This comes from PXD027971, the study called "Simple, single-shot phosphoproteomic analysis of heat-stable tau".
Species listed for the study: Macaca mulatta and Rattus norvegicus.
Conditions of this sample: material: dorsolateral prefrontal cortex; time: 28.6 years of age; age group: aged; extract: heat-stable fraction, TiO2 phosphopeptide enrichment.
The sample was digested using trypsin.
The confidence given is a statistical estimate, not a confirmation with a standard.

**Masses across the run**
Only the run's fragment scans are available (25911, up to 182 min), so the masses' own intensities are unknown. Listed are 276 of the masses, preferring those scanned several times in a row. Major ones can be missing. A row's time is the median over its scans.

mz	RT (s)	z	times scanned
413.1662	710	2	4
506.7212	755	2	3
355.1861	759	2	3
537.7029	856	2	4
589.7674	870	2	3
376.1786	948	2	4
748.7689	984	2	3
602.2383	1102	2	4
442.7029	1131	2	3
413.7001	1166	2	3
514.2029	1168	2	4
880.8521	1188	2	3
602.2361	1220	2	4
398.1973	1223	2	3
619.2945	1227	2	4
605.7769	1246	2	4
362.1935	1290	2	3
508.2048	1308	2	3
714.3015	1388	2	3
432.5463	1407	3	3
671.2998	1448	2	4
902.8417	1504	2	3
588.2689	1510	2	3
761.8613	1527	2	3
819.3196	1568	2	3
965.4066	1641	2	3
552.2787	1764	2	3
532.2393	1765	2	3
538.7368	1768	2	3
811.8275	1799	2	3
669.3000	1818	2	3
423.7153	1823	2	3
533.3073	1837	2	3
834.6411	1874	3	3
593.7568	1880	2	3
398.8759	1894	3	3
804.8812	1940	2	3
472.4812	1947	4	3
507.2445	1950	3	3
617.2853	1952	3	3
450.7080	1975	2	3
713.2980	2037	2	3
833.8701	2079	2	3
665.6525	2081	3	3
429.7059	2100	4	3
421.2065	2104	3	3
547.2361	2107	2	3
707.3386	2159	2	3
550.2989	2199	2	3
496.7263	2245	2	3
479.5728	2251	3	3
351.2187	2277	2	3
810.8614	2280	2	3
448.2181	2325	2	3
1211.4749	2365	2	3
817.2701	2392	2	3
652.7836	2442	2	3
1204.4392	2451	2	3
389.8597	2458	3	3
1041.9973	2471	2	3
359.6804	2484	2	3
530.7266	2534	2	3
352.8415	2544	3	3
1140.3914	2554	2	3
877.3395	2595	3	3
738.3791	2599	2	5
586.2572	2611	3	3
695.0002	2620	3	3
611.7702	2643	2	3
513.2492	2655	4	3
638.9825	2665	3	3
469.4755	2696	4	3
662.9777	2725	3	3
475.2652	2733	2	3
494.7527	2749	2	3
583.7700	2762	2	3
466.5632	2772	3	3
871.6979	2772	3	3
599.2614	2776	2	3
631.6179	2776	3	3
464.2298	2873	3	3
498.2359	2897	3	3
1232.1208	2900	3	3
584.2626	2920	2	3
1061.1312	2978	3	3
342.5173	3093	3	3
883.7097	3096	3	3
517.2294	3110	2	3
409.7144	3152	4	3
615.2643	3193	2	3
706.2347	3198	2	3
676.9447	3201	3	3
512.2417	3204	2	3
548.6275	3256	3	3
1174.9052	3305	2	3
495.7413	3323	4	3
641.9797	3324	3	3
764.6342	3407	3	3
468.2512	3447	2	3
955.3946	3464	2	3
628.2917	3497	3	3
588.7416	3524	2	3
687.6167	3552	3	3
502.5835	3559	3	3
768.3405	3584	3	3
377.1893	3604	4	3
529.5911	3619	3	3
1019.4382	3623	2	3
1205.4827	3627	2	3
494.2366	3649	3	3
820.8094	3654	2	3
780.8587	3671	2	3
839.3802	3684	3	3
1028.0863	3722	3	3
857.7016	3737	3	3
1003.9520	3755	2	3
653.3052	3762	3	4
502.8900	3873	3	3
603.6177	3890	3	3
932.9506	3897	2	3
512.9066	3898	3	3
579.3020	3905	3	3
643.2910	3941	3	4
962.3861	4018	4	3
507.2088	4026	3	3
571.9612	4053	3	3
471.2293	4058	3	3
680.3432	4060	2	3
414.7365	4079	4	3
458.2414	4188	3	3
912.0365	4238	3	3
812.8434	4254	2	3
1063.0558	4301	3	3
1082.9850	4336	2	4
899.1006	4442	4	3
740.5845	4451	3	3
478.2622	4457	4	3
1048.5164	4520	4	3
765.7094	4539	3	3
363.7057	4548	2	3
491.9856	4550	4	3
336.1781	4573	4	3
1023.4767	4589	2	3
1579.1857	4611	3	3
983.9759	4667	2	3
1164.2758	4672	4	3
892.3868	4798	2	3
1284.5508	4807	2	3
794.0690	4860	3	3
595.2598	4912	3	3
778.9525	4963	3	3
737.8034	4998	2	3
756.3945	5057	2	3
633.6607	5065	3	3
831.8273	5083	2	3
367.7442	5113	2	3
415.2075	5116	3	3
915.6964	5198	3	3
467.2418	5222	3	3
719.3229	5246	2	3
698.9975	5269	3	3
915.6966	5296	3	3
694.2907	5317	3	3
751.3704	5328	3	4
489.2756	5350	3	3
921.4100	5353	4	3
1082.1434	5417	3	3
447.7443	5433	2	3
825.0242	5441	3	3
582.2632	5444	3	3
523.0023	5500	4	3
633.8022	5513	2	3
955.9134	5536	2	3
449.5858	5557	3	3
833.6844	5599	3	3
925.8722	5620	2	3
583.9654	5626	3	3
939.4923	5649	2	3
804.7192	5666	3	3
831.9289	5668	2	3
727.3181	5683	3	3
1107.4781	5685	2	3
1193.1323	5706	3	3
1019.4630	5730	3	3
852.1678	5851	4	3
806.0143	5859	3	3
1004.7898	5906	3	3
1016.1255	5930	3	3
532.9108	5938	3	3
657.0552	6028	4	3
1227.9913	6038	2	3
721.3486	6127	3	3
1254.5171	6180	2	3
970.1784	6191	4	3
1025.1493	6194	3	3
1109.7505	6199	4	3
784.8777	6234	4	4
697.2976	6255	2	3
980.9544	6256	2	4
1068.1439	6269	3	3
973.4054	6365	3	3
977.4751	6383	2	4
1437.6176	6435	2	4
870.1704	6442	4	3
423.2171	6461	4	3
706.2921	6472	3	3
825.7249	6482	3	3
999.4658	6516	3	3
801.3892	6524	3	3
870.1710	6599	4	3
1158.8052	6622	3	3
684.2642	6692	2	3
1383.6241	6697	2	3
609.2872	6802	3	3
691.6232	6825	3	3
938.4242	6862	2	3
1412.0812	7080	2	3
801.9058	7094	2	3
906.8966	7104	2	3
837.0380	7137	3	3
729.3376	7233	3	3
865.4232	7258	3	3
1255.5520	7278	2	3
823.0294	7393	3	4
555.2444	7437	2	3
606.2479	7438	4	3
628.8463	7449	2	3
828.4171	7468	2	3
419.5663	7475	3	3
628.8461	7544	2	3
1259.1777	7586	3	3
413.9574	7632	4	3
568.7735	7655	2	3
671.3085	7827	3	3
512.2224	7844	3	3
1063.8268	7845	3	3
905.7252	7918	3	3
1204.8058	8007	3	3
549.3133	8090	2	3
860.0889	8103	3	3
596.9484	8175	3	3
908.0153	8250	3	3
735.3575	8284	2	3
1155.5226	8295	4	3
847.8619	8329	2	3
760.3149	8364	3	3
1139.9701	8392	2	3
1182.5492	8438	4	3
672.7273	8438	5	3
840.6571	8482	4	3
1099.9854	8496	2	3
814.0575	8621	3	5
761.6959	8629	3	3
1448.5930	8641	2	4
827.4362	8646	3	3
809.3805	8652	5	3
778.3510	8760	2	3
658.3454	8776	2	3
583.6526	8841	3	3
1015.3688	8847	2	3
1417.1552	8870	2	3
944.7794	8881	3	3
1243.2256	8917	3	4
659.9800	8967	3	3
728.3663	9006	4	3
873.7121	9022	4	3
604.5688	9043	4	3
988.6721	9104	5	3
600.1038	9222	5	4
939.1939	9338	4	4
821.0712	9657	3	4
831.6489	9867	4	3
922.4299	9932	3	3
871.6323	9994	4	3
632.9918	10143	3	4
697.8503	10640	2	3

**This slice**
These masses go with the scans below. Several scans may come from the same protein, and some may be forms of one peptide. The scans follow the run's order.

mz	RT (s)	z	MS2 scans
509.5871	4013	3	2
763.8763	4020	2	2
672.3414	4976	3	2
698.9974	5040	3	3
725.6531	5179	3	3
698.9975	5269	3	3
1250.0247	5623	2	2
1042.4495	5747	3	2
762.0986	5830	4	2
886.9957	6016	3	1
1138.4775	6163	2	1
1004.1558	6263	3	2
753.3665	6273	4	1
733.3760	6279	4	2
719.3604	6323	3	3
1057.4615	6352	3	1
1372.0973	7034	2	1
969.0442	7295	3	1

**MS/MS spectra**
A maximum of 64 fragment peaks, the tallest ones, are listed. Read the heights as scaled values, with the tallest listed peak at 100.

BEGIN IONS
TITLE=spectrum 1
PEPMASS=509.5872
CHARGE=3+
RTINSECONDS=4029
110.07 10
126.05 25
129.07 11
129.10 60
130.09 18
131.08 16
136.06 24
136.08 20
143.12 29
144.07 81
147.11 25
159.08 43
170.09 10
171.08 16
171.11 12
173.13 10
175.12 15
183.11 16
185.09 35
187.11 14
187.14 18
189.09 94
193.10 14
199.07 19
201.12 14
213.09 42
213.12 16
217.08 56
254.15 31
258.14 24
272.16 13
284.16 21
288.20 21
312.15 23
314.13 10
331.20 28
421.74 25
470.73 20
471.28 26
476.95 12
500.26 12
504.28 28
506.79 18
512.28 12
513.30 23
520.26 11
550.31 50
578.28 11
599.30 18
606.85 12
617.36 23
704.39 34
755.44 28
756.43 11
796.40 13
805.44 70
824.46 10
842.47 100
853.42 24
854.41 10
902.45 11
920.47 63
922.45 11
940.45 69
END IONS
ID: DTISAVSGGKLS[+79.9663]PSK
Confidence in the match: 98%
Peak identities:
mz,ion
147.11,y1
331.20,y3
796.40,y7
853.42,y8
940.45,y9
470.73,y9^2
520.26,y10^2
599.30,y12^2
217.08,b2
129.10,y1-H2O
130.09,y1-NH3
513.30,y5-H3PO4
755.44,y8-H3PO4
842.47,y9-H3PO4
922.45,y9-H2O
421.74,y9-H3PO4^2
471.28,y10-H3PO4^2
506.79,y11-H3PO4^2
550.31,y12-H3PO4^2
606.85,y13-H3PO4^2
199.07,b2-H2O
312.15,b3-H2O
189.09,a2
131.08,internal SA-CO
143.12,internal AV-CO
159.08,internal SA
171.11,internal AV
173.13,internal IS-CO
183.11,internal IS-H2O
185.09,internal PS
187.11,internal VS
201.12,internal IS
254.15,internal ISA-H2O
258.14,internal SAV
272.16,internal ISA

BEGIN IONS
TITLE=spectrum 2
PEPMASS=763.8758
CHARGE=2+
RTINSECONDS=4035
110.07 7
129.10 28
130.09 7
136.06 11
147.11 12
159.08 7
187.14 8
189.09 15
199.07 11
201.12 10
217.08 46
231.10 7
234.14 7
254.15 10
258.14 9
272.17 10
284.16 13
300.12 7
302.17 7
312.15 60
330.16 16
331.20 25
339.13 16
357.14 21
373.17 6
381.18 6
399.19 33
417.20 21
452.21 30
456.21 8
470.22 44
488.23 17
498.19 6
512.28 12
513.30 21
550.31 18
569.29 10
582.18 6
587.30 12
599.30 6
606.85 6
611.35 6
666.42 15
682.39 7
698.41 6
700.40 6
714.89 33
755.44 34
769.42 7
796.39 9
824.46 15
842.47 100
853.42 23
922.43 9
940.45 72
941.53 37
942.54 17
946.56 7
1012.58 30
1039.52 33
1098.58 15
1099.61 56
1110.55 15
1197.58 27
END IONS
Same neutral mass as scan 1, in a different charge state and at about the same time. Shared peaks include scan 1's b2, y1, y3, y7, y8, y9 and y12^2.
ID: DTISAVSGGKLS[+79.9663]PSK
Confidence in the match: 99%
Peak identities:
mz,ion
147.11,y1
234.14,y2
331.20,y3
498.19,y4
796.39,y7
853.42,y8
940.45,y9
1039.52,y10
1110.55,y11
1197.58,y12
599.30,y12^2
217.08,b2
330.16,b3
417.20,b4
488.23,b5
587.30,b6
129.10,y1-H2O
130.09,y1-NH3
513.30,y5-H3PO4
698.41,y7-H3PO4
755.44,y8-H3PO4
842.47,y9-H3PO4
922.43,y9-H2O
1012.58,y11-H3PO4
1099.61,y12-H3PO4
550.31,y12-H3PO4^2
606.85,y13-H3PO4^2
199.07,b2-H2O
312.15,b3-H2O
399.19,b4-H2O
470.22,b5-H2O
569.29,b6-H2O
1098.58,b12-H3PO4
189.09,a2
302.17,a3
714.89,parent-H3PO4^2
159.08,internal SA
201.12,internal IS
258.14,internal SAV

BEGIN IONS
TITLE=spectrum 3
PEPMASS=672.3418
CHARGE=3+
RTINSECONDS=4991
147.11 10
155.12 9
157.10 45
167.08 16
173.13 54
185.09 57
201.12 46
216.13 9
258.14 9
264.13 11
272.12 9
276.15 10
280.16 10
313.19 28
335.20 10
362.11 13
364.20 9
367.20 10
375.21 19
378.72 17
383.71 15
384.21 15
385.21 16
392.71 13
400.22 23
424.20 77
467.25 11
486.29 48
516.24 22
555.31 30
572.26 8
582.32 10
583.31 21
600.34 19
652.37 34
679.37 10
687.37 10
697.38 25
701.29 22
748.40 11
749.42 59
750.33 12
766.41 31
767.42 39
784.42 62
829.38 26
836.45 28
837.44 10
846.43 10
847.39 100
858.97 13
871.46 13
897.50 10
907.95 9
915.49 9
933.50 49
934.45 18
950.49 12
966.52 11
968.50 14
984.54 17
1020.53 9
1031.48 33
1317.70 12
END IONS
ID: LSPSKSPSLSPSPPS[+79.9663]PLEK
Confidence in the match: 99%
Peak identities:
mz,ion
147.11,y1
276.15,y2
486.29,y4
750.33,y6
847.39,y7
424.20,y7^2
1031.48,y9
516.24,y9^2
907.95,y17^2
201.12,b2
385.21,b4
600.34,b6
697.38,b7
784.42,b8
392.71,b8^2
897.50,b9
984.54,b10
258.14,y2-H2O
555.31,y5-H3PO4
652.37,y6-H3PO4
749.42,y7-H3PO4
829.38,y7-H2O
375.21,y7-H3PO4^2
836.45,y8-H3PO4
933.50,y9-H3PO4
467.25,y9-H3PO4^2
1020.53,y10-H3PO4
1317.70,y13-H3PO4
858.97,y17-H3PO4^2
280.16,b3-H2O
367.20,b4-H2O
582.32,b6-H2O
583.31,b6-NH3
679.37,b7-H2O
766.41,b8-H2O
383.71,b8-H2O^2
966.52,b10-H2O
173.13,a2
157.10,internal SP-CO
167.08,internal SP-H2O
185.09,internal SP
216.13,internal SK
272.12,internal SPS
313.19,internal PSK
362.11,internal PPS[+79.9663]
400.22,internal SPSK
701.29,internal PPS[+79.9663]PLE

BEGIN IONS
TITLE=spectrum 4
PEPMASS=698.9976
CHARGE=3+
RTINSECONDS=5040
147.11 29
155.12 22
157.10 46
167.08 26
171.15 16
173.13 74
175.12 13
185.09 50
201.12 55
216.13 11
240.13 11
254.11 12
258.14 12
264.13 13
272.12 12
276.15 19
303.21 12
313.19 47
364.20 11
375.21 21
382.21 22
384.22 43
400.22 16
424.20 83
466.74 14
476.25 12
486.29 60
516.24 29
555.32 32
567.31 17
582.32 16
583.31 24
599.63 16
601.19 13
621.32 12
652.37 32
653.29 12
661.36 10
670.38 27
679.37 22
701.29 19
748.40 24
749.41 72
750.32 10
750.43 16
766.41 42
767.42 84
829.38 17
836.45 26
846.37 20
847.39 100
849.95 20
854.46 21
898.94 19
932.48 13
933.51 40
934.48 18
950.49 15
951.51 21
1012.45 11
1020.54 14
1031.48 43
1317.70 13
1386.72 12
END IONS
Compared with scan 3, the neutral mass is about 79.97 Da heavier. Shared peaks include scan 3's b2, y1, y2, y4, y7, y7^2, y9 and y9^2.
ID: LSPSKS[+79.9663]PSLSPSPPS[+79.9663]PLEK
Confidence in the match: 75%
Could also be: LSPS[+79.9663]KSPSLSPSPPS[+79.9663]PLEK - 20%
These differ only in where the modification sits.
Peak identities, assuming the first:
mz,ion
147.11,y1
276.15,y2
486.29,y4
653.29,y5
847.39,y7
424.20,y7^2
1031.48,y9
516.24,y9^2
201.12,b2
258.14,y2-H2O
555.32,y5-H3PO4
652.37,y6-H3PO4
749.41,y7-H3PO4
829.38,y7-H2O
375.21,y7-H3PO4^2
836.45,y8-H3PO4
933.51,y9-H3PO4
1020.54,y10-H3PO4
567.31,y11-H3PO4^2
1317.70,y13-H3PO4
898.94,y17-H3PO4^2
582.32,b6-H3PO4
679.37,b7-H3PO4
766.41,b8-H3PO4
846.37,b8-H2O
173.13,a2
157.10,internal SP-CO
167.08,internal SP-H2O
185.09,internal SP
216.13,internal SK
254.11,internal SPS-H2O
272.12,internal SPS
313.19,internal PSK
400.22,internal SPSK
701.29,internal PPS[+79.9663]PLE

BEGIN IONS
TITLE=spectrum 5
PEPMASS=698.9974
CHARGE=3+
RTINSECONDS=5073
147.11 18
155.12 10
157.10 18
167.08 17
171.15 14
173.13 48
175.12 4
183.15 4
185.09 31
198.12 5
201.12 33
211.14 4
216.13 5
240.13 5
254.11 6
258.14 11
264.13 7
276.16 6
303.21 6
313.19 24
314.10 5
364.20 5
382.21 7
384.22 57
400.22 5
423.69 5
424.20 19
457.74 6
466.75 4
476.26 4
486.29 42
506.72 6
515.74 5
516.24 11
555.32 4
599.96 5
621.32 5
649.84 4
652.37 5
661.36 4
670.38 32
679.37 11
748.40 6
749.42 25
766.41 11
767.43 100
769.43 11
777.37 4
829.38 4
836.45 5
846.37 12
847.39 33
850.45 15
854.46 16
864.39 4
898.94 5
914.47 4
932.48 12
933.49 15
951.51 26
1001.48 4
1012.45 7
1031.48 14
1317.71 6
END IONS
Relative to scan 3, this peptide measures about 79.97 Da heavier. Recurring here: that scan's b2, y1, y2 and y4. Moved by the same mass: scan 3's b8 to 864.39.
ID: LSPSKS[+79.9663]PSLS[+79.9663]PSPPSPLEK
Confidence in the match: 65%
Could also be: LSPS[+79.9663]KSPSLS[+79.9663]PSPPSPLEK - 15%; LSPSKS[+79.9663]PS[+79.9663]LSPSPPSPLEK - 10%
These differ only in where the modification sits.
Peak identities, assuming the first:
mz,ion
147.11,y1
276.16,y2
486.29,y4
670.38,y6
767.43,y7
384.22,y7^2
854.46,y8
951.51,y9
476.26,y9^2
201.12,b2
864.39,b8
258.14,y2-H2O
555.32,y5-H2O
652.37,y6-H2O
749.42,y7-H2O
836.45,y8-H2O
933.49,y9-H2O
1317.71,y13-H3PO4
898.94,y17-H3PO4^2
679.37,b7-H3PO4
766.41,b8-H3PO4
846.37,b8-H2O
423.69,b8-H2O^2
173.13,a2
157.10,internal SP-CO
167.08,internal SP-H2O
183.15,internal PL-CO
185.09,internal SP
198.12,internal SK-H2O
211.14,internal PL
216.13,internal SK
313.19,internal PSK
400.22,internal SPSK
621.32,internal PPSPLE

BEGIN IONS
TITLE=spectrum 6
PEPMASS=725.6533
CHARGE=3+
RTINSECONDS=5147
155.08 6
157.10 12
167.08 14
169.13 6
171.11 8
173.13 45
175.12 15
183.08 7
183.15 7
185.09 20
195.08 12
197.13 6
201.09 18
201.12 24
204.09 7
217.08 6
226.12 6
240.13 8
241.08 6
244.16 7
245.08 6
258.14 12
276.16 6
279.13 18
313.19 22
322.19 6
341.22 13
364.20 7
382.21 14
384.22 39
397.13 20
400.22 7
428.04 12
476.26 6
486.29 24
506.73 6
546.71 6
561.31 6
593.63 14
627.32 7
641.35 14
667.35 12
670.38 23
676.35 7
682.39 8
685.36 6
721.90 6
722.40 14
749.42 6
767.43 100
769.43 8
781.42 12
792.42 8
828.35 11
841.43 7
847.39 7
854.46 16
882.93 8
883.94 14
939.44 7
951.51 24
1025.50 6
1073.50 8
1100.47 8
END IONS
ID: LSPS[+79.9663]KS[+79.9663]PSLS[+79.9663]PSPPSPLEK
Confidence in the match: 30%
Could also be: LSPSKS[+79.9663]PS[+79.9663]LS[+79.9663]PSPPSPLEK - 25%; LS[+79.9663]PSKS[+79.9663]PSLS[+79.9663]PSPPSPLEK - 10%; LSPS[+79.9663]KSPS[+79.9663]LS[+79.9663]PSPPSPLEK - 5%
These differ only in where the modification sits.
Peak identities, assuming the first:
mz,ion
276.16,y2
486.29,y4
670.38,y6
767.43,y7
384.22,y7^2
854.46,y8
951.51,y9
476.26,y9^2
201.12,b2
258.14,y2-H2O
749.42,y7-H2O
173.13,a2
157.10,internal SP-CO
167.08,internal SP-H2O
185.09,internal SP

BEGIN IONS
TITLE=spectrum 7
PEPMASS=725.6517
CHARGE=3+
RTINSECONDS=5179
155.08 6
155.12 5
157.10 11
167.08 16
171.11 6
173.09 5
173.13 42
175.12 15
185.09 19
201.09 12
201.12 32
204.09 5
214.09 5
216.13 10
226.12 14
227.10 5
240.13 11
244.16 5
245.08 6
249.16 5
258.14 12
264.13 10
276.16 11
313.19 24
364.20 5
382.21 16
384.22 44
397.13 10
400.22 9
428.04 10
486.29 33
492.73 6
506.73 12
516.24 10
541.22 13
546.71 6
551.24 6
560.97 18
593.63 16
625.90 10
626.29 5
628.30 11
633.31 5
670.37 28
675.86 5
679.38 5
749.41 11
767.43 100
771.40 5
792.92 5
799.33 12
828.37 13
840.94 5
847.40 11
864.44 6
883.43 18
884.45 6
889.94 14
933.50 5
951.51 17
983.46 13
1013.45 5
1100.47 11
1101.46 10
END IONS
ID: LSPSKS[+79.9663]PS[+79.9663]LS[+79.9663]PSPPSPLEK
Confidence in the match: 50%
Could also be: LSPS[+79.9663]KSPS[+79.9663]LS[+79.9663]PSPPSPLEK - 10%; LSPS[+79.9663]KS[+79.9663]PSLS[+79.9663]PSPPSPLEK - 10%; LSPSKS[+79.9663]PSLS[+79.9663]PS[+79.9663]PPSPLEK - 5%
These differ only in where the modification sits.
Peak identities, assuming the first:
mz,ion
276.16,y2
486.29,y4
670.37,y6
767.43,y7
384.22,y7^2
951.51,y9
201.12,b2
258.14,y2-H2O
749.41,y7-H2O
933.50,y9-H2O
551.24,y10-NH3^2
679.38,b7-H3PO4
173.13,a2
157.10,internal SP-CO
167.08,internal SP-H2O
185.09,internal SP
216.13,internal SK
313.19,internal PSK
400.22,internal SPSK

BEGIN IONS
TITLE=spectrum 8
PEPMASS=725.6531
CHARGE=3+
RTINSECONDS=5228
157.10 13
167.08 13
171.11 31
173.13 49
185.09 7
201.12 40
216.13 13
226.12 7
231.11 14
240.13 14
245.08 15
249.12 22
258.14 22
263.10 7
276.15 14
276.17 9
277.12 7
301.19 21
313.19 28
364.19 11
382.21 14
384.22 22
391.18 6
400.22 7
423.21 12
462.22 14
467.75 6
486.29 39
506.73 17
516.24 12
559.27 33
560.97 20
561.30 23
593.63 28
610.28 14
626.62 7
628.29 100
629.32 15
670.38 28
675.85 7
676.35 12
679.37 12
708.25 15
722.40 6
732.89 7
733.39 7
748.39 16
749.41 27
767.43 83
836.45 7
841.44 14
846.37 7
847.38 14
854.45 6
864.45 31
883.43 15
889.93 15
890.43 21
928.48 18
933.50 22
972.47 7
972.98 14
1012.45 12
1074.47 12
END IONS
ID: LSPSKS[+79.9663]PSLS[+79.9663]PS[+79.9663]PPSPLEK
Confidence in the match: 45%
Could also be: LSPSKS[+79.9663]PS[+79.9663]LSPS[+79.9663]PPSPLEK - 15%; LSPS[+79.9663]KSPSLS[+79.9663]PS[+79.9663]PPSPLEK - 5%
These differ only in where the modification sits.
Peak identities, assuming the first:
mz,ion
276.15,y2
486.29,y4
670.38,y6
767.43,y7
384.22,y7^2
516.24,y9^2
201.12,b2
258.14,y2-H2O
749.41,y7-H2O
836.45,y8-H3PO4
933.50,y9-H3PO4
679.37,b7-H3PO4
846.37,b8-H2O
173.13,a2
313.19,internal PSK
400.22,internal SPSK

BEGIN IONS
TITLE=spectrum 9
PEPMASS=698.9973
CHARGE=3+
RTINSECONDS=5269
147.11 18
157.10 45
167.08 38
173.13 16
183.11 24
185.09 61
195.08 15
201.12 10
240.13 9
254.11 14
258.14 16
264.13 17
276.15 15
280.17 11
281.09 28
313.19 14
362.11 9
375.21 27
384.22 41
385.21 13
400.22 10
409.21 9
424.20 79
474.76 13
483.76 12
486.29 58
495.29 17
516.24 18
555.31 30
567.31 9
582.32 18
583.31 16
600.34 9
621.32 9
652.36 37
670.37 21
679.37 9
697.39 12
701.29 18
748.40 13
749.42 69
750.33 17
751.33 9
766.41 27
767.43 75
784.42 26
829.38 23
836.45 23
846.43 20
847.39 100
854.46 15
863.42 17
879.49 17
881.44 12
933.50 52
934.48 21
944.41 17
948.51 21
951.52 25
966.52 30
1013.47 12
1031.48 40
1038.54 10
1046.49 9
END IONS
Compared with scan 3, the neutral mass is about 79.97 Da heavier. Recurring here: scan 3's y1, y2, y4, y6, y7, y7^2, y9 and y9^2.
ID: LSPSKSPSLS[+79.9663]PSPPS[+79.9663]PLEK
Confidence in the match: 85%
Could also be: LSPSKSPS[+79.9663]LSPSPPS[+79.9663]PLEK - 10%
These differ only in where the modification sits.
Peak identities, assuming the first:
mz,ion
147.11,y1
276.15,y2
486.29,y4
750.33,y6
847.39,y7
424.20,y7^2
1031.48,y9
516.24,y9^2
201.12,b2
385.21,b4
600.34,b6
697.39,b7
784.42,b8
258.14,y2-H2O
555.31,y5-H3PO4
652.36,y6-H3PO4
749.42,y7-H3PO4
829.38,y7-H2O
375.21,y7-H3PO4^2
836.45,y8-H3PO4
933.50,y9-H3PO4
1013.47,y9-H2O
183.11,b2-H2O
280.17,b3-H2O
495.29,b5-H2O
582.32,b6-H2O
766.41,b8-H2O
879.49,b9-H2O
966.52,b10-H3PO4
1046.49,b10-H2O
483.76,b10-H3PO4^2
173.13,a2
157.10,internal SP-CO
167.08,internal SP-H2O
185.09,internal SP
281.09,internal LS[+79.9663]
313.19,internal PSK
362.11,internal PPS[+79.9663]
400.22,internal SPSK
701.29,internal PPS[+79.9663]PLE

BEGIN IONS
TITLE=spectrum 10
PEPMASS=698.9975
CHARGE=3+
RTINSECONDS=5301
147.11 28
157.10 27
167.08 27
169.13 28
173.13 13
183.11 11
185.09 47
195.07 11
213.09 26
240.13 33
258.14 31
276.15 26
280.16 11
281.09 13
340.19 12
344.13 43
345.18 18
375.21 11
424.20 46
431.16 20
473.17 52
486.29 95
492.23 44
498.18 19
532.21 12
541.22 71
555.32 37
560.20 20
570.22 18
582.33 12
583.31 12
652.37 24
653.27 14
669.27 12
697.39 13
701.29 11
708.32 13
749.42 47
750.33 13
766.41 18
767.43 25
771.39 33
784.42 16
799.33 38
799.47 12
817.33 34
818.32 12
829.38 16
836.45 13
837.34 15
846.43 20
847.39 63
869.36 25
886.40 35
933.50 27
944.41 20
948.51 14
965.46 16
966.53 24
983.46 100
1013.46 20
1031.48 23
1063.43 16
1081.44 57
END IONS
The same precursor as scan 9. Shared peaks include that scan's b8, y1, y2, y4, y6, y7, y7^2 and y9.
ID: LSPSKSPSLS[+79.9663]PSPPS[+79.9663]PLEK
Confidence in the match: 75%
Could also be: LS[+79.9663]PSKSPSLSPSPPS[+79.9663]PLEK - 15%
These differ only in where the modification sits.
Peak identities, assuming the first:
mz,ion
147.11,y1
276.15,y2
486.29,y4
750.33,y6
847.39,y7
424.20,y7^2
1031.48,y9
784.42,b8
258.14,y2-H2O
555.32,y5-H3PO4
652.37,y6-H3PO4
749.42,y7-H3PO4
829.38,y7-H2O
375.21,y7-H3PO4^2
836.45,y8-H3PO4
933.50,y9-H3PO4
1013.46,y9-H2O
183.11,b2-H2O
280.16,b3-H2O
582.33,b6-H2O
340.19,b7-H2O^2
766.41,b8-H2O
966.53,b10-H3PO4
173.13,a2
701.29,internal PPS[+79.9663]PLE

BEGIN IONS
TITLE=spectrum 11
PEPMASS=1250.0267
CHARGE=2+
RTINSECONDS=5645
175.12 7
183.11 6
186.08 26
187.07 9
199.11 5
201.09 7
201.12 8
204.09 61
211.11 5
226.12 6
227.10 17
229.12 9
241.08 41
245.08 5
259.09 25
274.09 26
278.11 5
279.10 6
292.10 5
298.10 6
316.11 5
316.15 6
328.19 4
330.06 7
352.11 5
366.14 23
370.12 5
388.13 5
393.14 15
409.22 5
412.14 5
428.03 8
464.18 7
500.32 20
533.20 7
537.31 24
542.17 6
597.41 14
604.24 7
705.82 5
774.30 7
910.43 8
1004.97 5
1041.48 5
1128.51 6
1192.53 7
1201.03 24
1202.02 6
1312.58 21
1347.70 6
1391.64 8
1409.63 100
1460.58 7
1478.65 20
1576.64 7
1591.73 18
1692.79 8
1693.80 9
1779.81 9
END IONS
ID: DYNASASTIS[+79.9663]PPSSMEEDKFSR
Confidence in the match: 99%
Peak identities:
mz,ion
175.12,y1
409.22,y3
537.31,y4
910.43,y7
1041.48,y8
1128.51,y9
1312.58,y11
1409.63,y12
1576.64,y13
1192.53,y21^2
279.10,b2
393.14,b3
464.18,b4
1391.64,y12-H2O
1478.65,y13-H3PO4
1591.73,y14-H3PO4
1692.79,y15-H3PO4
1779.81,y16-H3PO4
1004.97,y19-H3PO4^2
533.20,b5-H2O
604.24,b6-H2O
1201.03,parent-H3PO4^2
241.08,internal EE-H2O
245.08,internal ED
259.09,internal EE
278.11,internal YN
1693.80,y15-H3PO4 13C

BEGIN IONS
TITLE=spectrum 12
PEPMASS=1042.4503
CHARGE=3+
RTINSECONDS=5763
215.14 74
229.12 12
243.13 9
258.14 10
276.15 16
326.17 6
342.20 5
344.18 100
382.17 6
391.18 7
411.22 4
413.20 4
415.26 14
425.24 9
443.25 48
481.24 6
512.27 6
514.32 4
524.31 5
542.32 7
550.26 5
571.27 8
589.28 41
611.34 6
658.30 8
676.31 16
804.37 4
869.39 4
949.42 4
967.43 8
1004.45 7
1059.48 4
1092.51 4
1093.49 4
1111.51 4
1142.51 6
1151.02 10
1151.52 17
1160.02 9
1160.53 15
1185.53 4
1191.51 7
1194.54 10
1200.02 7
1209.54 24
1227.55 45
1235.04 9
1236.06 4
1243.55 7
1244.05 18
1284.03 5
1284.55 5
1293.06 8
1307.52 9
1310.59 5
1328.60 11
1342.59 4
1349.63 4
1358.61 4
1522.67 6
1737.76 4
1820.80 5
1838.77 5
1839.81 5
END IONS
ID: TLEVVS[+79.9663]PS[+79.9663]QSVTGSAGHTPYYQSPTDEK
Confidence in the match: 40%
Could also be: TLEVVS[+79.9663]PSQS[+79.9663]VTGSAGHTPYYQSPTDEK - 25%; TLEVVS[+79.9663]PSQSVT[+79.9663]GSAGHTPYYQSPTDEK - 20%
These differ only in where the modification sits.
Peak identities, assuming the first:
mz,ion
276.15,y2
391.18,y3
589.28,y5
676.31,y6
804.37,y7
967.43,y8
1227.55,y10
1328.60,y11
1522.67,y13
1737.76,y16
869.39,y16^2
215.14,b2
344.18,b3
443.25,b4
542.32,b5
258.14,y2-H2O
571.27,y5-H2O
658.30,y6-H2O
949.42,y8-H2O
1209.54,y10-H2O
1310.59,y11-H2O
1820.80,y17-H2O
1004.45,y19-NH3^2
1111.51,y21-H3PO4^2
1160.02,y22-H3PO4^2
1200.02,y22-H2O^2
1293.06,y24-H3PO4^2
1342.59,y25-H3PO4^2
326.17,b3-H2O
425.24,b4-H2O
524.31,b5-H2O
611.34,b6-H3PO4
415.26,a4
514.32,a5
229.12,internal EV
243.13,internal LE
342.20,internal LEV
1160.53,y22-H3PO4^2 13C

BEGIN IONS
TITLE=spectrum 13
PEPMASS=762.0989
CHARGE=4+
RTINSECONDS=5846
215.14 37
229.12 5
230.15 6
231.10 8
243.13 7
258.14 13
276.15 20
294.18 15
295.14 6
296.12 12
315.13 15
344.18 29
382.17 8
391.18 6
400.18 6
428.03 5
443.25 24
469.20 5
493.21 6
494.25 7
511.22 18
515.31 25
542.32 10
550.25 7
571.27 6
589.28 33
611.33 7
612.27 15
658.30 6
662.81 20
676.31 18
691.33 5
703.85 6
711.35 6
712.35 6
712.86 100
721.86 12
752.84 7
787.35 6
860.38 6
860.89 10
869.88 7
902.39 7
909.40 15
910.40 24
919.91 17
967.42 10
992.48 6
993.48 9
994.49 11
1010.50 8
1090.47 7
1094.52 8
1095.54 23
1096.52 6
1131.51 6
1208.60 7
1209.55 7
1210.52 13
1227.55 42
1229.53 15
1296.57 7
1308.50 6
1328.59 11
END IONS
ID: TLEVVS[+79.9663]PSQSVTGSAGHTPYYQSPTDEK
Confidence in the match: 75%
Could also be: TLEVVSPS[+79.9663]QSVTGSAGHTPYYQSPTDEK - 15%; TLEVVSPSQS[+79.9663]VTGSAGHTPYYQSPTDEK - 5%
These differ only in where the modification sits.
Peak identities, assuming the first:
mz,ion
276.15,y2
391.18,y3
589.28,y5
676.31,y6
967.42,y8
1227.55,y10
1328.59,y11
919.91,y17^2
215.14,b2
344.18,b3
443.25,b4
542.32,b5
258.14,y2-H2O
571.27,y5-H2O
658.30,y6-H2O
787.35,y7-NH3
1209.55,y10-H2O
1210.52,y10-NH3
752.84,y13-H2O^2
860.38,y16-H2O^2
860.89,y16-NH3^2
611.33,b6-H3PO4
1010.50,b10-H3PO4
1090.47,b10-H2O
229.12,internal EV
243.13,internal LE
400.18,internal PSQS

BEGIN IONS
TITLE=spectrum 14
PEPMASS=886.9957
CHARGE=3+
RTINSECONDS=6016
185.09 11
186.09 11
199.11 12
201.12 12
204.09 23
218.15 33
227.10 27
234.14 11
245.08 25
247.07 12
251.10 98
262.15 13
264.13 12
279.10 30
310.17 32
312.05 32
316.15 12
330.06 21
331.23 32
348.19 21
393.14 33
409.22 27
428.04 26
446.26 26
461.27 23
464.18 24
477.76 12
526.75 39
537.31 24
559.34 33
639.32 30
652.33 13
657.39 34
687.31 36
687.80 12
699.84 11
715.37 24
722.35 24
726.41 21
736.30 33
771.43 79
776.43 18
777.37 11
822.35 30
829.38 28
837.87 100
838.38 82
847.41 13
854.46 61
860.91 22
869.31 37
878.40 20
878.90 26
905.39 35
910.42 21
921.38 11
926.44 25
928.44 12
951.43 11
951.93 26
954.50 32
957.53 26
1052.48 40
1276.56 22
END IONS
ID: DYNASASTIS[+79.9663]PPS[+79.9663]S[+79.9663]MEEDKFSR
Confidence in the match: 30%
Could also be: DYNASAS[+79.9663]TISPPS[+79.9663]S[+79.9663]MEEDKFSR - 10%; DYNAS[+79.9663]ASTISPPS[+79.9663]S[+79.9663]MEEDKFSR - 10%; DYNASAS[+79.9663]TIS[+79.9663]PPSS[+79.9663]MEEDKFSR - 5%
These differ only in where the modification sits.
Peak identities, assuming the first:
mz,ion
262.15,y2
409.22,y3
537.31,y4
652.33,y5
910.42,y7
279.10,b2
393.14,b3
464.18,b4
736.30,y12-H3PO4^2
905.39,b9-H2O
251.10,a2

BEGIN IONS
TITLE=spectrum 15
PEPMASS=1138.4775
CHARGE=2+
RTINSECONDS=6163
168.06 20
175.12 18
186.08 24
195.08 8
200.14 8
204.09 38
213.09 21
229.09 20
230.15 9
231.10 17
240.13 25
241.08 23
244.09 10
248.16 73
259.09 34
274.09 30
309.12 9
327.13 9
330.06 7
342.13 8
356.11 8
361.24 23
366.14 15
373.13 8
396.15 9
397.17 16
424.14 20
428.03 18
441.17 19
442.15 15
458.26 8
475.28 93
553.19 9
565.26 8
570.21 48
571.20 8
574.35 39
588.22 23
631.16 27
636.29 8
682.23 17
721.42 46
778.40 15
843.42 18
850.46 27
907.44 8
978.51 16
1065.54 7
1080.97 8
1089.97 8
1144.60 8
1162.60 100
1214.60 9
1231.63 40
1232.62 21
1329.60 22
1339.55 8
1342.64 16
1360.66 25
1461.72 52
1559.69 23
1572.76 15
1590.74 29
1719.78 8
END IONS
ID: ETNNEETES[+79.9663]PSQEFVNITK
Confidence in the match: 99%
Peak identities:
mz,ion
248.16,y2
361.24,y3
475.28,y4
574.35,y5
721.42,y6
850.46,y7
978.51,y8
1065.54,y9
1162.60,y10
1329.60,y11
1559.69,y13
231.10,b2
588.22,b5
230.15,y2-H2O
458.26,y4-NH3
1144.60,y10-H2O
1231.63,y11-H3PO4
1360.66,y12-H3PO4
1461.72,y13-H3PO4
1590.74,y14-H3PO4
1719.78,y15-H3PO4
213.09,b2-H2O
327.13,b3-H2O
441.17,b4-H2O
442.15,b4-NH3
570.21,b5-H2O
229.09,internal NN
241.08,internal EE-H2O
244.09,internal NE
259.09,internal EE
373.13,internal NEE

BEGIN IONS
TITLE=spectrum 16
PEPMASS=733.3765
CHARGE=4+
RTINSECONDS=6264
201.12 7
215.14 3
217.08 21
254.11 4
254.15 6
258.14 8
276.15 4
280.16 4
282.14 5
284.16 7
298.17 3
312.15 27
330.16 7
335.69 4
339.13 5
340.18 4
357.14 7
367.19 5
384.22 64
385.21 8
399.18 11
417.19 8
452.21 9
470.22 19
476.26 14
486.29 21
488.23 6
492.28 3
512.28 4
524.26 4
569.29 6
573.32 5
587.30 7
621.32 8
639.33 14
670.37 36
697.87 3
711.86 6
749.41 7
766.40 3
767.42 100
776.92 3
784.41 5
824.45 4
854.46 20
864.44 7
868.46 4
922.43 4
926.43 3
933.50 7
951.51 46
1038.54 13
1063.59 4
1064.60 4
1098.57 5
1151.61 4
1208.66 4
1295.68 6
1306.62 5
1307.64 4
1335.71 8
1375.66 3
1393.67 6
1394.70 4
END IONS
Relative to scan 2, the neutral mass is about 1403.74 Da heavier. The peaks in common include that scan's b2, b3, b4, b5 and b6.
ID: DTISAVSGGKLS[+79.9663]PSKSPSLSPSPPSPLEK
Confidence in the match: 70%
Could also be: DTISAVSGGKLSPSKS[+79.9663]PSLSPSPPSPLEK - 15%; DTISAVS[+79.9663]GGKLSPSKSPSLSPSPPSPLEK - 5%; DTISAVSGGKLSPS[+79.9663]KSPSLSPSPPSPLEK - 5%
These differ only in where the modification sits.
Peak identities, assuming the first:
mz,ion
276.15,y2
486.29,y4
573.32,y5
670.37,y6
335.69,y6^2
767.42,y7
384.22,y7^2
854.46,y8
951.51,y9
476.26,y9^2
1038.54,y10
1151.61,y11
1335.71,y13
711.86,y14^2
217.08,b2
330.16,b3
417.19,b4
488.23,b5
587.30,b6
258.14,y2-H2O
749.41,y7-H2O
933.50,y9-H2O
312.15,b3-H2O
399.18,b4-H2O
470.22,b5-H2O
569.29,b6-H2O
1098.57,b12-H3PO4
201.12,internal IS
215.14,internal TI
280.16,internal PSL-H2O
282.14,internal PSP
298.17,internal PSL
340.18,internal PLE
492.28,internal PPSPL
524.26,internal PSPLE
621.32,internal PPSPLE

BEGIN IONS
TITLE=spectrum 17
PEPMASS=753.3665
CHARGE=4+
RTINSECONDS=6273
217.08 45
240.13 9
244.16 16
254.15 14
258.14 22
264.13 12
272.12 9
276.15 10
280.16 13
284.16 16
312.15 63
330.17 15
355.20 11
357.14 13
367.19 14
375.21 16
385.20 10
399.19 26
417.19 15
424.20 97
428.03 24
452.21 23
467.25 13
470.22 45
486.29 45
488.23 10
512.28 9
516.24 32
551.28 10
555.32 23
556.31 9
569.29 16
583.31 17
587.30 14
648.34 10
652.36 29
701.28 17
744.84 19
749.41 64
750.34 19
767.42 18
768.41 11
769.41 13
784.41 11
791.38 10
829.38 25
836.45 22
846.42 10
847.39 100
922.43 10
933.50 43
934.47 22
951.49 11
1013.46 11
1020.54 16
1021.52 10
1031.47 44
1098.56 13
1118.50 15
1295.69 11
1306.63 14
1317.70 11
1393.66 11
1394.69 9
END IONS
Compared with scan 9, this peptide measures about 915.47 Da heavier. The peaks in common include scan 9's y2, y4, y6, y7, y7^2, y9 and y9^2.
ID: DTISAVSGGKLS[+79.9663]PSKSPSLSPSPPS[+79.9663]PLEK
Confidence in the match: 65%
Could also be: DTISAVSGGKLSPSKS[+79.9663]PSLSPSPPS[+79.9663]PLEK - 20%; DTISAVSGGKLSPS[+79.9663]KSPSLSPSPPS[+79.9663]PLEK - 5%; DTISAVS[+79.9663]GGKLSPSKSPSLSPSPPS[+79.9663]PLEK - 5%
These differ only in where the modification sits.
Peak identities, assuming the first:
mz,ion
276.15,y2
486.29,y4
750.34,y6
847.39,y7
424.20,y7^2
1031.47,y9
516.24,y9^2
1118.50,y10
217.08,b2
330.17,b3
417.19,b4
488.23,b5
587.30,b6
258.14,y2-H2O
555.32,y5-H3PO4
652.36,y6-H3PO4
749.41,y7-H3PO4
829.38,y7-H2O
375.21,y7-H3PO4^2
836.45,y8-H3PO4
933.50,y9-H3PO4
1013.46,y9-H2O
467.25,y9-H3PO4^2
1020.54,y10-H3PO4
1317.70,y13-H3PO4
312.15,b3-H2O
399.19,b4-H2O
470.22,b5-H2O
569.29,b6-H2O
1098.56,b12-H3PO4
272.12,internal SPS
385.20,internal SPSL
701.28,internal PPS[+79.9663]PLE

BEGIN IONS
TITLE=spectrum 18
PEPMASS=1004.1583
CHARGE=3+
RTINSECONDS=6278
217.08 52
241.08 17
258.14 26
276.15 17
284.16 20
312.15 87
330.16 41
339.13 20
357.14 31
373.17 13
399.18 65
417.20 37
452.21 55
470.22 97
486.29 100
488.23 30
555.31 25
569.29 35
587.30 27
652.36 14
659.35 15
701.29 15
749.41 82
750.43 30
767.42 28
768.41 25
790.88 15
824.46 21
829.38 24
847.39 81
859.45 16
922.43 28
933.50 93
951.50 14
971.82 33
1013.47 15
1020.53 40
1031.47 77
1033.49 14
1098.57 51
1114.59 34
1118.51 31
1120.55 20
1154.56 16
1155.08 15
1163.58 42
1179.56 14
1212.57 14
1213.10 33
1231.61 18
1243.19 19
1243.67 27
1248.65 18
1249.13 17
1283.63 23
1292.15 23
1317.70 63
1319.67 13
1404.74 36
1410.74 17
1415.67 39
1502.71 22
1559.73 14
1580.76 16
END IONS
Against scan 9, this peptide measures about 915.48 Da heavier. Shared peaks include scan 9's y2, y4, y7 and y9.
ID: DTISAVSGGKLS[+79.9663]PSKSPSLSPSPPS[+79.9663]PLEK
Confidence in the match: 75%
Could also be: DTISAVS[+79.9663]GGKLSPSKSPSLSPSPPS[+79.9663]PLEK - 10%
These differ only in where the modification sits.
Peak identities, assuming the first:
mz,ion
276.15,y2
486.29,y4
847.39,y7
1031.47,y9
1118.51,y10
1415.67,y13
1502.71,y14
1212.57,y23^2
217.08,b2
330.16,b3
417.20,b4
488.23,b5
587.30,b6
1179.56,b24^2
258.14,y2-H2O
555.31,y5-H3PO4
652.36,y6-H3PO4
749.41,y7-H3PO4
829.38,y7-H2O
933.50,y9-H3PO4
1013.47,y9-H2O
1020.53,y10-H3PO4
1317.70,y13-H3PO4
659.35,y13-H3PO4^2
1404.74,y14-H3PO4
1163.58,y23-H3PO4^2
1213.10,y24-H3PO4^2
1292.15,y26-H3PO4^2
312.15,b3-H2O
399.18,b4-H2O
470.22,b5-H2O
569.29,b6-H2O
1098.57,b12-H3PO4
1410.74,b15-H3PO4
701.29,internal PPS[+79.9663]PLE

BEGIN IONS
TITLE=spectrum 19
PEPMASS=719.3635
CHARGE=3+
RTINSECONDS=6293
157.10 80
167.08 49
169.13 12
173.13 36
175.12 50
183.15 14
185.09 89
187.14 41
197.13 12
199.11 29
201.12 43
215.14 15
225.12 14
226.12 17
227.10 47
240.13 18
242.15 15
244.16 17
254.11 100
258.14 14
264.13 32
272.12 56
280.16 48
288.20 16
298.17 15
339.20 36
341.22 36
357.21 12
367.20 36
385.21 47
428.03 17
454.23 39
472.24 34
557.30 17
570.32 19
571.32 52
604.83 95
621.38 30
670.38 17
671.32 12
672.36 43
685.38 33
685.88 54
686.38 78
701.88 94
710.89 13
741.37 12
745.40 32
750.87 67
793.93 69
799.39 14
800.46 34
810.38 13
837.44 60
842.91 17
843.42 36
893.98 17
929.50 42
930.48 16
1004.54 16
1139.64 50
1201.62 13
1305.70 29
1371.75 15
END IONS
ID: SPSLSPSPPS[+79.9663]PIEKTPLGER
Confidence in the match: 45%
Could also be: SPSLSPSPPS[+79.9663]PLEKTPLGER - 45%
The I/L forms fit the peaks equally well.
Peak identities, assuming the first:
mz,ion
175.12,y1
571.32,y5
672.36,y6
800.46,y7
929.50,y8
1139.64,y10
570.32,y10^2
750.87,y13^2
842.91,y15^2
185.09,b2
272.12,b3
385.21,b4
472.24,b5
604.83,y11-H3PO4^2
1305.70,y12-H3PO4
701.88,y13-H3PO4^2
745.40,y14-H3PO4^2
793.93,y15-H3PO4^2
837.44,y16-H3PO4^2
893.98,y17-H3PO4^2
167.08,b2-H2O
254.11,b3-H2O
367.20,b4-H2O
454.23,b5-H2O
157.10,a2
357.21,a4
173.13,internal SL-CO
199.11,internal TP
201.12,internal SL
240.13,internal EK-H2O
258.14,internal EK
280.16,internal PSL-H2O
298.17,internal PSL

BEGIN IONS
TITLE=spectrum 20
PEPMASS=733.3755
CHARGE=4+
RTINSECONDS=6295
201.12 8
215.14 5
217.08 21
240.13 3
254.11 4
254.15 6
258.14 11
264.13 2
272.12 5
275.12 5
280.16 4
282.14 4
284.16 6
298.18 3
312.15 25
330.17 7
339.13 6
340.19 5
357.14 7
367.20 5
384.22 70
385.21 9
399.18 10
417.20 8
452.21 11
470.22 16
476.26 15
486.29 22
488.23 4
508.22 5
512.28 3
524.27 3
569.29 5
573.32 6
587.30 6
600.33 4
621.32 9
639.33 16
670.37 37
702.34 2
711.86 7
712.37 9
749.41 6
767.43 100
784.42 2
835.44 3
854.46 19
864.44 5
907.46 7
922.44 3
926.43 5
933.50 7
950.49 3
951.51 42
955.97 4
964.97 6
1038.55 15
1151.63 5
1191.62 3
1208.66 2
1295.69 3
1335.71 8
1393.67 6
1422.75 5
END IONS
Against scan 2, this peptide measures about 1403.74 Da heavier. Recurring here: scan 2's b2, b3, b4, b5 and b6.
ID: DTISAVSGGKLS[+79.9663]PSKSPSLSPSPPSPLEK
Confidence in the match: 80%
Could also be: DTISAVSGGKLSPS[+79.9663]KSPSLSPSPPSPLEK - 5%; DTISAVS[+79.9663]GGKLSPSKSPSLSPSPPSPLEK - 5%; DTISAVSGGKLSPSKS[+79.9663]PSLSPSPPSPLEK - 5%
These differ only in where the modification sits.
Peak identities, assuming the first:
mz,ion
486.29,y4
573.32,y5
670.37,y6
767.43,y7
384.22,y7^2
854.46,y8
951.51,y9
476.26,y9^2
1038.55,y10
1151.63,y11
1335.71,y13
1422.75,y14
217.08,b2
330.17,b3
417.20,b4
488.23,b5
587.30,b6
258.14,y2-H2O
749.41,y7-H2O
933.50,y9-H2O
1208.66,y25-H3PO4^2
312.15,b3-H2O
399.18,b4-H2O
470.22,b5-H2O
569.29,b6-H2O
201.12,internal IS
215.14,internal TI
254.11,internal SPS-H2O
264.13,internal PSP-H2O
272.12,internal SPS
280.16,internal PSL-H2O
282.14,internal PSP
298.18,internal PSL
340.19,internal PLE
524.27,internal PSPLE
621.32,internal PPSPLE

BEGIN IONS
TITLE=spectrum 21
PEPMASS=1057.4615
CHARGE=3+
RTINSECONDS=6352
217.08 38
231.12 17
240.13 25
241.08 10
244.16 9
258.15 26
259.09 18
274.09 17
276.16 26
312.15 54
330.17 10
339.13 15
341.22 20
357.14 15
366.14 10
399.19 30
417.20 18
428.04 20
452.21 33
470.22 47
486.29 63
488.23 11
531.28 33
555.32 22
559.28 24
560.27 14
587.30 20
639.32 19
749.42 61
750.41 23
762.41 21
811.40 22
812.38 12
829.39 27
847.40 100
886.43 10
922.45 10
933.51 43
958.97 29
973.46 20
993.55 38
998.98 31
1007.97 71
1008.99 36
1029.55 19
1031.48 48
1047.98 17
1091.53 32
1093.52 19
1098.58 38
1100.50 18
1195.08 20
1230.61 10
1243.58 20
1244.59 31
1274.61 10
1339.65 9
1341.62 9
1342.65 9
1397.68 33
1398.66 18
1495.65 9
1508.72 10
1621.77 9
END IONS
Compared with scan 9, this peptide measures about 1075.39 Da heavier. Recurring here: scan 9's y2, y4, y7 and y9.
ID: DTISAVSGGKLS[+79.9663]PSKS[+79.9663]PSLS[+79.9663]PSPPS[+79.9663]PLEK
Confidence in the match: 95%
Peak identities:
mz,ion
276.16,y2
486.29,y4
847.40,y7
1031.48,y9
1495.65,y13
217.08,b2
330.17,b3
417.20,b4
488.23,b5
587.30,b6
1029.55,b11
258.15,y2-H2O
555.32,y5-H3PO4
749.42,y7-H3PO4
829.39,y7-H2O
933.51,y9-H3PO4
1100.50,y10-H3PO4
1397.68,y13-H3PO4
312.15,b3-H2O
399.19,b4-H2O
470.22,b5-H2O
1098.58,b12-H3PO4

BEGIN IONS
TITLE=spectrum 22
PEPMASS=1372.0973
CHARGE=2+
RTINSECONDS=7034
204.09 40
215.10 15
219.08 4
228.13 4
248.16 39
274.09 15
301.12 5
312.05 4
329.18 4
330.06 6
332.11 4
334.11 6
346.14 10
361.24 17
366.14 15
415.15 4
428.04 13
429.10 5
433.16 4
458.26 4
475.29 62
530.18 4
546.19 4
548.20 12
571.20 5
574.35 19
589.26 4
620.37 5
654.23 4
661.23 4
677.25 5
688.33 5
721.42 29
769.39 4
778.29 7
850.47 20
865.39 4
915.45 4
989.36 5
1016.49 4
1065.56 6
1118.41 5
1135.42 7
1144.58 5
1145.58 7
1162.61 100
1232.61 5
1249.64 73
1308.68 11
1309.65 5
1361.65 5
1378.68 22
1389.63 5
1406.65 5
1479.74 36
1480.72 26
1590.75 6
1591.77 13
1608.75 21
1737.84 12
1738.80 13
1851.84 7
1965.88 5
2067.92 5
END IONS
Against scan 15, this peptide measures about 467.24 Da heavier. Recurring here: scan 15's y2, y3, y4, y5, y6, y7, y9 and y10.
ID: DVMSDETNNEETESPSQEFVNITK
Confidence in the match: 99%
Peak identities:
mz,ion
248.16,y2
361.24,y3
475.29,y4
574.35,y5
721.42,y6
850.47,y7
1065.56,y9
1162.61,y10
1249.64,y11
1378.68,y12
1479.74,y13
1608.75,y14
1851.84,y16
1965.88,y17
215.10,b2
346.14,b3
548.20,b5
677.25,b6
778.29,b7
1135.42,b10
458.26,y4-NH3
1145.58,y10-NH3
1232.61,y11-NH3
1361.65,y12-NH3
1590.75,y14-H2O
989.36,b9-NH3
219.08,internal MS
228.13,internal NI
329.18,internal NIT
332.11,internal SDE
334.11,internal MSD
589.26,internal PSQEF
688.33,internal PSQEFV

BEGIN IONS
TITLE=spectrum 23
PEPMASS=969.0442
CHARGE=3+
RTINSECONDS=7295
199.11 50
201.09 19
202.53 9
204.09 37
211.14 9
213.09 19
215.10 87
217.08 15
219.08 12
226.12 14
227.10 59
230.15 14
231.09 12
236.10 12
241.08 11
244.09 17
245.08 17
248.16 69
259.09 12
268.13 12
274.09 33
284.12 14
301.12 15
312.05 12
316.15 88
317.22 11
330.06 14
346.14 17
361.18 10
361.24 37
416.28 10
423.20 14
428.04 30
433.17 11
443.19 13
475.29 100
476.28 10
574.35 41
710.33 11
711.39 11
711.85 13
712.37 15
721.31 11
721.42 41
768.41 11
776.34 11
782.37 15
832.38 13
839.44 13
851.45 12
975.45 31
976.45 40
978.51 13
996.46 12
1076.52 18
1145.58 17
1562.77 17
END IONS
ID: DVMSDETNNEETES[+79.9663]PS[+79.9663]QEFVNITK with an M+2 precursor
Confidence in the match: 30%
Could also be: DVMSDET[+79.9663]NNEETES[+79.9663]PSQEFVNITK with an M+2 precursor - 20%; DVMSDETNNEET[+79.9663]ES[+79.9663]PSQEFVNITK with an M+2 precursor - 20%; DVMS[+79.9663]DETNNEETES[+79.9663]PSQEFVNITK with an M+2 precursor - 5%
These differ only in where the modification sits.
Peak identities, assuming the first:
mz,ion
248.16,y2
361.24,y3
475.29,y4
574.35,y5
721.42,y6
978.51,y8
215.10,b2
346.14,b3
433.17,b4
230.15,y2-H2O
361.18,internal FVN

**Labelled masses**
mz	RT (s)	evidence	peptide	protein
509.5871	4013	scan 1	DTISAVSGGKLS[+79.9663]PSK	Microtubule-associated protein 1B (G7MU92)
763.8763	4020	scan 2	DTISAVSGGKLS[+79.9663]PSK	Microtubule-associated protein 1B (G7MU92)
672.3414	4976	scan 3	LSPSKSPSLSPSPPS[+79.9663]PLEK	Microtubule-associated protein 1B (G7MU92)
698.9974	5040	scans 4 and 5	LSPSKS[+79.9663]PSLSPSPPS[+79.9663]PLEK (site uncertain)	Microtubule-associated protein 1B (G7MU92)
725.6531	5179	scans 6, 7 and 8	LSPSKS[+79.9663]PS[+79.9663]LS[+79.9663]PSPPSPLEK (only a guess)	Microtubule-associated protein 1B (G7MU92), if the peptide is right
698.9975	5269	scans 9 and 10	LSPSKSPSLS[+79.9663]PSPPS[+79.9663]PLEK (site uncertain)	Microtubule-associated protein 1B (G7MU92)
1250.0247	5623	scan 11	DYNASASTIS[+79.9663]PPSSMEEDKFSR	Microtubule-associated protein 1B (G7MU92)
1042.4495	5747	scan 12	TLEVVS[+79.9663]PS[+79.9663]QSVTGSAGHTPYYQSPTDEK (site uncertain)	Microtubule-associated protein 1B (G7MU92)
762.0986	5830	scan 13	TLEVVS[+79.9663]PSQSVTGSAGHTPYYQSPTDEK (site uncertain)	Microtubule-associated protein 1B (G7MU92)
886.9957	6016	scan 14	DYNASASTIS[+79.9663]PPS[+79.9663]S[+79.9663]MEEDKFSR (only a guess)	Microtubule-associated protein 1B (G7MU92), if the peptide is right
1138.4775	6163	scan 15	ETNNEETES[+79.9663]PSQEFVNITK	Microtubule-associated protein 1B (G7MU92)
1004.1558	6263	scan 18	DTISAVSGGKLS[+79.9663]PSKSPSLSPSPPS[+79.9663]PLEK (site uncertain)	Microtubule-associated protein 1B (G7MU92)
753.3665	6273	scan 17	DTISAVSGGKLS[+79.9663]PSKSPSLSPSPPS[+79.9663]PLEK (site uncertain)	Microtubule-associated protein 1B (G7MU92)
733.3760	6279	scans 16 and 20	DTISAVSGGKLS[+79.9663]PSKSPSLSPSPPSPLEK (site uncertain)	Microtubule-associated protein 1B (G7MU92)
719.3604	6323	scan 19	SPSLSPSPPS[+79.9663]PIEKTPLGER (I or L uncertain)	Microtubule-associated protein 1B (G7MU92)
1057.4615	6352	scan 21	DTISAVSGGKLS[+79.9663]PSKS[+79.9663]PSLS[+79.9663]PSPPS[+79.9663]PLEK	Microtubule-associated protein 1B (G7MU92)
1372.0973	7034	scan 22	DVMSDETNNEETESPSQEFVNITK	Microtubule-associated protein 1B (G7MU92)
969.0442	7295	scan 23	DVMSDETNNEETES[+79.9663]PS[+79.9663]QEFVNITK with an M+2 precursor (only a guess)	Microtubule-associated protein 1B (G7MU92), if the peptide is right

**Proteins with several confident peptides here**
- Scans 1, 2, 3, 4, 5, 9, 10, 11, 12, 13, 15, 16, 17, 18, 19, 20, 21 and 22: 8 peptides of Microtubule-associated protein 1B (EGK_16567, G7MU92). These scans cover residues 1141-1164, 1199-1220, 1241-1275 and 1317-1344 of its 2468 residues. Scans 6, 7, 8, 14 and 23 may belong here too.